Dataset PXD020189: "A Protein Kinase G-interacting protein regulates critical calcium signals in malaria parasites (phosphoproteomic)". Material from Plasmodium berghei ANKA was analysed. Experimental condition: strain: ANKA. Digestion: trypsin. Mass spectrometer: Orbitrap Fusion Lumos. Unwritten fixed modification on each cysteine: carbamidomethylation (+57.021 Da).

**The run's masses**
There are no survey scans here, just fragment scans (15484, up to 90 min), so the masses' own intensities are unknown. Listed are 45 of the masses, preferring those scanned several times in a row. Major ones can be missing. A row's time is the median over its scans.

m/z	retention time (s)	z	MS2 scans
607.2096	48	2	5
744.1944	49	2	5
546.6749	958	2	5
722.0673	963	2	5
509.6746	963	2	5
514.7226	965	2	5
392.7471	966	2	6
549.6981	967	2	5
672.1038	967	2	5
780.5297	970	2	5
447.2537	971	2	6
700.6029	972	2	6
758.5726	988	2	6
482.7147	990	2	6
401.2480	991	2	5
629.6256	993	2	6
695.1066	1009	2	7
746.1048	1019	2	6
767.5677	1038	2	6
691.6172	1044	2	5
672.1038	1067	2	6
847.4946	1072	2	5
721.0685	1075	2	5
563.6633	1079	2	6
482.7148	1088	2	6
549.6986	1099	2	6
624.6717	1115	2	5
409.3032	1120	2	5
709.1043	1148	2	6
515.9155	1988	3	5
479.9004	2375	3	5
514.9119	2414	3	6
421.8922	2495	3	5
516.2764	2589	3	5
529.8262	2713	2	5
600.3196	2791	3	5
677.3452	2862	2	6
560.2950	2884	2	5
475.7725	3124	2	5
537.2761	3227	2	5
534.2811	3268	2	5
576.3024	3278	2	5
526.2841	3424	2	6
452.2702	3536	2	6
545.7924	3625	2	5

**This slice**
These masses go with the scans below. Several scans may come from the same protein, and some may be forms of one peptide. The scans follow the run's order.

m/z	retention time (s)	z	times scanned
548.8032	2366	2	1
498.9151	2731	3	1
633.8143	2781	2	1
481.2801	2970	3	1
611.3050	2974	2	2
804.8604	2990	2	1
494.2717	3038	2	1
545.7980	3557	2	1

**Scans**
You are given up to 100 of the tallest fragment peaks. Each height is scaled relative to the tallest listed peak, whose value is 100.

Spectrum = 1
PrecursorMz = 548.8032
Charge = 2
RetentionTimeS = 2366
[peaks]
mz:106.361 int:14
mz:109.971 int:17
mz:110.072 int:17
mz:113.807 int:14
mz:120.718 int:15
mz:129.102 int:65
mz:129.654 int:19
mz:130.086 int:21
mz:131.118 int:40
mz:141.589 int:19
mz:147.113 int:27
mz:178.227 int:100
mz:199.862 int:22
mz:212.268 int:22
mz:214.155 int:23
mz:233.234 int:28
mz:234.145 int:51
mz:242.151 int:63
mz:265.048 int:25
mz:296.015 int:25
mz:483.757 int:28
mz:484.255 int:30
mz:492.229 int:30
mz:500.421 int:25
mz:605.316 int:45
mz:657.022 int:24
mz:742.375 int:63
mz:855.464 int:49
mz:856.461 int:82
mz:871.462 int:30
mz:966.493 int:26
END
Possible identities:
1. LQLHIEESK (secure, 99%)
Protein: Uncharacterized protein (PBANKA_0605600, A0A509ALU6)
Annotated peaks:
* 110.072 = H immonium
* 129.102 = y1-H2O
* 130.086 = y1-NH3
* 147.113 = y1
* 214.155 = a2
* 234.145 = y2
* 242.151 = b2
* 492.229 = y4
* 605.316 = y5
* 742.375 = y6
* 855.464 = y7
* 966.493 = y8-NH3

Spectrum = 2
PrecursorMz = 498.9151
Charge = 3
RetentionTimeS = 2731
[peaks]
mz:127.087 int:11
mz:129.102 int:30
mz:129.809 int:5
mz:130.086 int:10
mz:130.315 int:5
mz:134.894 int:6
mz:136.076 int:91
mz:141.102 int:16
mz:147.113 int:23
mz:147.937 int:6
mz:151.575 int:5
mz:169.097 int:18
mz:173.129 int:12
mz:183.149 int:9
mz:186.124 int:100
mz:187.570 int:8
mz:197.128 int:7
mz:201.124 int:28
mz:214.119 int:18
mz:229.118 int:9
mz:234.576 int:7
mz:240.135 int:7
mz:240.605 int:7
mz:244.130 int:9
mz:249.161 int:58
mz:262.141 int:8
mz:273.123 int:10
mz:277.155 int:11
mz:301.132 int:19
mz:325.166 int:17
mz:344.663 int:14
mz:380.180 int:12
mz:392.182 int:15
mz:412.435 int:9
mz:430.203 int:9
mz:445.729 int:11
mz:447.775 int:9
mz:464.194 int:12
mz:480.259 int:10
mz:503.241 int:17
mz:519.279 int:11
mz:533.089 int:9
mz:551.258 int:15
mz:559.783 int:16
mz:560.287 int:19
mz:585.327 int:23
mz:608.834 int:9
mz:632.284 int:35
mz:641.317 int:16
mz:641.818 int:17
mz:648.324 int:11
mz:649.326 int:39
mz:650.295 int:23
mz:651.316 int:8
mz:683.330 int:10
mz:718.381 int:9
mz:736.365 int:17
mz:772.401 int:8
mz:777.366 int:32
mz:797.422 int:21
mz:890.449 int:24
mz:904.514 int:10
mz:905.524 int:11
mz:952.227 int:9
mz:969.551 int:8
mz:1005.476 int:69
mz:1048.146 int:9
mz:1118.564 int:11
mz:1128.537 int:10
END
Possible identities:
1. NVYLDIEEEKDK (secure, 99%)
Protein: Uncharacterized protein (PBANKA_0605600, A0A509ALU6)
Annotated peaks:
* 129.102 = y1-H2O
* 130.086 = y1-NH3
* 136.076 = Y immonium
* 147.113 = y1
* 186.124 = a2
* 201.124 = int(LD-CO)
* 214.119 = b2
* 229.118 = int(LD)
* 244.130 = y2-H2O
* 249.161 = int(YL-CO)
* 262.141 = y2
* 277.155 = int(YL)
* 380.180 = y6-H2O++
* 392.182 = int(YLD)
* 445.729 = y7++
* 503.241 = y8++
* 519.279 = y4
* 559.783 = y9++
* 560.287 = y9++ iso1
* 641.317 = y10++
* 641.818 = y10++ iso1
* 648.324 = y5
* 718.381 = b6
* 777.366 = y6
* 890.449 = y7
* 1005.476 = y8
* 1118.564 = y9

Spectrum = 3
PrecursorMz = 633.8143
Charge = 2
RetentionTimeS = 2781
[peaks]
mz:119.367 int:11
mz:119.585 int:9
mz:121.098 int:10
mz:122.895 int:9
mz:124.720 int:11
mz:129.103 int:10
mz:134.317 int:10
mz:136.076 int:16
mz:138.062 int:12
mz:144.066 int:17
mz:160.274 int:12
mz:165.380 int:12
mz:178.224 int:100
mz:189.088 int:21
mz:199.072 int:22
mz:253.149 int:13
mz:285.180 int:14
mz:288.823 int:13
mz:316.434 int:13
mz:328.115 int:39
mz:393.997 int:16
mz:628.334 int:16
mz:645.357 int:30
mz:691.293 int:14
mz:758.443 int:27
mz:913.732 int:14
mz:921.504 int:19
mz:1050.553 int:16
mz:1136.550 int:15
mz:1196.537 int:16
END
Possible identities:
1. DTEYIQEQLK (probable, 90%)
Protein: Uncharacterized protein (PBANKA_0605600, A0A509ALU6)
Annotated peaks:
* 129.103 = y1-H2O
* 136.076 = Y immonium
* 189.088 = a2
* 199.072 = b2-H2O
* 328.115 = b3-H2O
* 628.334 = y5-NH3
* 645.357 = y5
* 758.443 = y6
* 921.504 = y7
* 1050.553 = y8

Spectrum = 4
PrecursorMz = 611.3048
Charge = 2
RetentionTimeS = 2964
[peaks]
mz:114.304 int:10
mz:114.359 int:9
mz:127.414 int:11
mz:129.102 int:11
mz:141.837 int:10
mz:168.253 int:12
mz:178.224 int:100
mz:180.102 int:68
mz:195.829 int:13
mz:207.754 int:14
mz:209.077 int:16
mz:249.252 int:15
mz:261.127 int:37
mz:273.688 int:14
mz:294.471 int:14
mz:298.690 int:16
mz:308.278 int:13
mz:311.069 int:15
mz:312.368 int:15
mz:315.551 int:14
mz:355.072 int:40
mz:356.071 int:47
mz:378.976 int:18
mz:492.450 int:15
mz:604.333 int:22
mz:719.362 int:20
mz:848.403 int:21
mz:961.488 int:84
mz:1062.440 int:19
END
Possible identities:
1. LM[+15.9949]LEDIENTK (probable, 90%)
Protein: Uncharacterized protein (PBANKA_0605600, A0A509ALU6)
Annotated peaks:
* 129.102 = y1-H2O
* 261.127 = b2
* 604.333 = y5
* 719.362 = y6
* 848.403 = y7
* 961.488 = y8

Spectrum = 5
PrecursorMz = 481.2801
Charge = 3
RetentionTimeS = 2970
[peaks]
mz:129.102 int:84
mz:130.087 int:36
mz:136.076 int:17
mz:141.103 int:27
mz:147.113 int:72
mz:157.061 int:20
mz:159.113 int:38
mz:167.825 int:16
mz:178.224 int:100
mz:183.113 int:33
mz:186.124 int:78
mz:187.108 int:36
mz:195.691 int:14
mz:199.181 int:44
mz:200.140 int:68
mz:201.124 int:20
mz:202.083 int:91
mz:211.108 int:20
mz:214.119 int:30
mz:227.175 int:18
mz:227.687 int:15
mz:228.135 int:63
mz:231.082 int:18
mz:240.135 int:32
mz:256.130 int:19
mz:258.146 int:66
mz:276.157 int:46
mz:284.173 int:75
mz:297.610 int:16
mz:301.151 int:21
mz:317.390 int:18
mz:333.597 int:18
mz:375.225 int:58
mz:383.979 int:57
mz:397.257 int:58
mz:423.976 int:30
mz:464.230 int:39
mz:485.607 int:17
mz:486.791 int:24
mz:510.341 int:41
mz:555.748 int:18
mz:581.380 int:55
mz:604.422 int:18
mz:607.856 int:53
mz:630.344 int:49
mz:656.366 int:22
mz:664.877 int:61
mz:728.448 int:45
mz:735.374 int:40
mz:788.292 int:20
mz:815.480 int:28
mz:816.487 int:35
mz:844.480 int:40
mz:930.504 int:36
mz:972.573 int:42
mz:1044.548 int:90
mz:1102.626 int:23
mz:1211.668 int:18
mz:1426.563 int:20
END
Possible identities:
1. INLEKENLLVEK (secure, 99%)
Protein: Uncharacterized protein (PBANKA_0605600, A0A509ALU6)
Annotated peaks:
* 129.102 = y1-H2O
* 130.087 = y1-NH3
* 147.113 = y1
* 200.140 = a2
* 211.108 = b2-NH3
* 228.135 = b2
* 258.146 = y2-H2O
* 276.157 = y2
* 375.225 = y3
* 486.791 = y8++
* 607.856 = y10++
* 656.366 = y11-NH3++
* 664.877 = y11++
* 844.480 = y7
* 972.573 = y8
Looks chimeric with: VSNVNDSFAILHK, 3+, precursor 481.92. Ions: b2 187.108, y2 284.173, b3 301.151, y3 397.257, y4 510.341, y5 581.380, y6 728.448, y7 815.480, y8 930.504, y9 1044.548

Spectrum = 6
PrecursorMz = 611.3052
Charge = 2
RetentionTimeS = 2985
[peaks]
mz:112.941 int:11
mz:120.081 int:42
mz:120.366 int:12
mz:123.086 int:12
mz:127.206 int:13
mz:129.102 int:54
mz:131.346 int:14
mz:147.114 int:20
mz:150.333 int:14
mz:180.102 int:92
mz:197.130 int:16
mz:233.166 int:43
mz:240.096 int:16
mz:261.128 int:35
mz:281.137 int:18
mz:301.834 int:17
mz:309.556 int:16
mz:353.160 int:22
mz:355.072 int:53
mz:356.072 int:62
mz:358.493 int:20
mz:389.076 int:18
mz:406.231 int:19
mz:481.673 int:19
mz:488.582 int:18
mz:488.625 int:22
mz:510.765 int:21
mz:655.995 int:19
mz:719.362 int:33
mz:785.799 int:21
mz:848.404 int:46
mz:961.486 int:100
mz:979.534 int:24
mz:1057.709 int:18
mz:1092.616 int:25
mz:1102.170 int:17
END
Same precursor as scan 4 and at about the same time. The peaks in common include scan 4's b2, y6, y7 and y8.
Possible identities:
1. LM[+15.9949]LEDIENTK (probable, 90%)
Protein: Uncharacterized protein (PBANKA_0605600, A0A509ALU6)
Annotated peaks:
* 129.102 = y1-H2O
* 147.114 = y1
* 197.130 = b2-CH4SO
* 261.128 = b2
* 719.362 = y6
* 848.404 = y7
* 961.486 = y8

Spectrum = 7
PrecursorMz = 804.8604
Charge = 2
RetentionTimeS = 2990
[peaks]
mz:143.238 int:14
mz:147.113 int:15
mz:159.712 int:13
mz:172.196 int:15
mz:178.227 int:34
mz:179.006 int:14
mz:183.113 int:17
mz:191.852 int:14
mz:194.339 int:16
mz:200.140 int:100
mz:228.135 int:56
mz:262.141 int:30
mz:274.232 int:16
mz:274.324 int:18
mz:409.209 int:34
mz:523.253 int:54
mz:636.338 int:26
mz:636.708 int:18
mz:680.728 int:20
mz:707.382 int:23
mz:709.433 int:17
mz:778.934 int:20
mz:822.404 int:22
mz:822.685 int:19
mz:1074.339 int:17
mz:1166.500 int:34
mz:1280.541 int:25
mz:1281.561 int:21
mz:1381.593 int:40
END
Possible identities:
1. NLTNNDDDALNFDK (secure, 99%)
Protein: Uncharacterized protein (PBANKA_0605600, A0A509ALU6)
Annotated peaks:
* 147.113 = y1
* 200.140 = a2
* 228.135 = b2
* 262.141 = y2
* 409.209 = y3
* 523.253 = y4
* 636.338 = y5
* 822.404 = y7
* 1166.500 = y10
* 1280.541 = y11
* 1381.593 = y12

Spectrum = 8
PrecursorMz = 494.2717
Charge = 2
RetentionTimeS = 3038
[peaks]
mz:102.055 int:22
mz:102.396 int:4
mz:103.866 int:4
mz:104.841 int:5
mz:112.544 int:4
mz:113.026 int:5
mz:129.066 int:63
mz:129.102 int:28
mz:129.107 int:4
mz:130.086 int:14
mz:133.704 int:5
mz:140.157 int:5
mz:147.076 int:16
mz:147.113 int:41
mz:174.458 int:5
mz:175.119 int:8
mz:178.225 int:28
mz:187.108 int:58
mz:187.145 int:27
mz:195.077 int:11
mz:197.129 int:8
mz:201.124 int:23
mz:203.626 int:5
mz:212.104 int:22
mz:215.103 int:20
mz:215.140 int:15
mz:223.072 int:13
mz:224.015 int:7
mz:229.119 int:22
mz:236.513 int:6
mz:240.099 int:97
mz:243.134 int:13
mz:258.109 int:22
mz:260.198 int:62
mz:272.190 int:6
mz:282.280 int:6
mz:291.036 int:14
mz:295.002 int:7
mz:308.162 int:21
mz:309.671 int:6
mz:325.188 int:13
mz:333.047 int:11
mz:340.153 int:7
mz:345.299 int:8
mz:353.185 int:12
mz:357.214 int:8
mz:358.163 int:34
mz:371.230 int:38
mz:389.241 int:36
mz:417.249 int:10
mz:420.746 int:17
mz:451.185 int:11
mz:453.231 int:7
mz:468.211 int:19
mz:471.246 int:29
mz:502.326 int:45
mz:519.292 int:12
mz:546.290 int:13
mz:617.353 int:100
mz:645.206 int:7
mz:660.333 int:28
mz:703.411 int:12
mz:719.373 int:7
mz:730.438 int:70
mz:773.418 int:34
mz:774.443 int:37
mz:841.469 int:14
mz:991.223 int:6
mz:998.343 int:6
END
Possible identities:
1. EQIDIELK (secure, 99%)
Protein: Uncharacterized protein (PBANKA_0605600, A0A509ALU6)
Annotated peaks:
* 102.055 = a1
* 129.102 = y1-H2O
* 130.086 = y1-NH3
* 147.113 = y1
* 201.124 = int(ID-CO)
* 215.140 = int(IE-CO)
* 229.119 = int(ID)
* 240.099 = b2-H2O
* 243.134 = int(IE)
* 258.109 = b2
* 260.198 = y2
* 340.153 = int(DIE-H2O)
* 353.185 = b3-H2O
* 358.163 = int(DIE)
* 371.230 = y3-H2O
* 389.241 = y3
* 420.746 = y7-H2O++
* 468.211 = b4-H2O
* 471.246 = int(IDIE)
* 502.326 = y4
* 617.353 = y5
* 730.438 = y6
* 841.469 = y7-NH3

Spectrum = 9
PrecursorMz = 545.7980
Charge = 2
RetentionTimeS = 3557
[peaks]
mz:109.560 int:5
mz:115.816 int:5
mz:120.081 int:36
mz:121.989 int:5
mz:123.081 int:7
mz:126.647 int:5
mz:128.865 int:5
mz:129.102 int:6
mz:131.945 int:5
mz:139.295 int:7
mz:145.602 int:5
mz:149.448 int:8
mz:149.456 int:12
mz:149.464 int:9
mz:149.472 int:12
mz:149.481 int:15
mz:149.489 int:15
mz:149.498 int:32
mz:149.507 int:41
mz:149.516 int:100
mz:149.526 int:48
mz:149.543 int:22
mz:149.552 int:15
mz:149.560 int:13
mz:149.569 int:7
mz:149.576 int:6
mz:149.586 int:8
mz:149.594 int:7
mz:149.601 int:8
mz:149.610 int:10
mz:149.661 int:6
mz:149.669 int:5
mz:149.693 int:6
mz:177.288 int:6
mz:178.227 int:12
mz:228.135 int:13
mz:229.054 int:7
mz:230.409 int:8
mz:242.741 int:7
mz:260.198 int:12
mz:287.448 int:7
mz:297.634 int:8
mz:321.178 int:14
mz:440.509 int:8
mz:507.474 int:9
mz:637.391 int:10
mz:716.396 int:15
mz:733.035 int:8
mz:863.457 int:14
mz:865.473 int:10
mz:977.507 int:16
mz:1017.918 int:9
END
Possible identities:
1. INFNLNDIK (secure, 99%)
Protein: Uncharacterized protein (PBANKA_0605600, A0A509ALU6)
Annotated peaks:
* 120.081 = F immonium
* 129.102 = y1-H2O
* 228.135 = b2
* 260.198 = y2
* 716.396 = y6
* 863.457 = y7
* 977.507 = y8

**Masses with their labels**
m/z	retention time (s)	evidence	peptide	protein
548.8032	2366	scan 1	LQLHIEESK	Uncharacterized protein (A0A509ALU6)
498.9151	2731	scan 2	NVYLDIEEEKDK	Uncharacterized protein (A0A509ALU6)
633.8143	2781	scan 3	DTEYIQEQLK	Uncharacterized protein (A0A509ALU6)
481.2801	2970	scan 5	INLEKENLLVEK	Uncharacterized protein (A0A509ALU6)
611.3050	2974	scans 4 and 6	LM[+15.9949]LEDIENTK	Uncharacterized protein (A0A509ALU6)
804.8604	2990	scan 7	NLTNNDDDALNFDK	Uncharacterized protein (A0A509ALU6)
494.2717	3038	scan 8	EQIDIELK	Uncharacterized protein (A0A509ALU6)
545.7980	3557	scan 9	INFNLNDIK	Uncharacterized protein (A0A509ALU6)

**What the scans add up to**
- Scans 1, 2, 3, 4, 5, 6, 7, 8 and 9: 8 peptides of Uncharacterized protein (PBANKA_0605600, A0A509ALU6). These scans cover residues 520-528, 736-749, 773-781, 1055-1064, 1201-1212, 1220-1239 and 1447-1456 of its 2309 residues.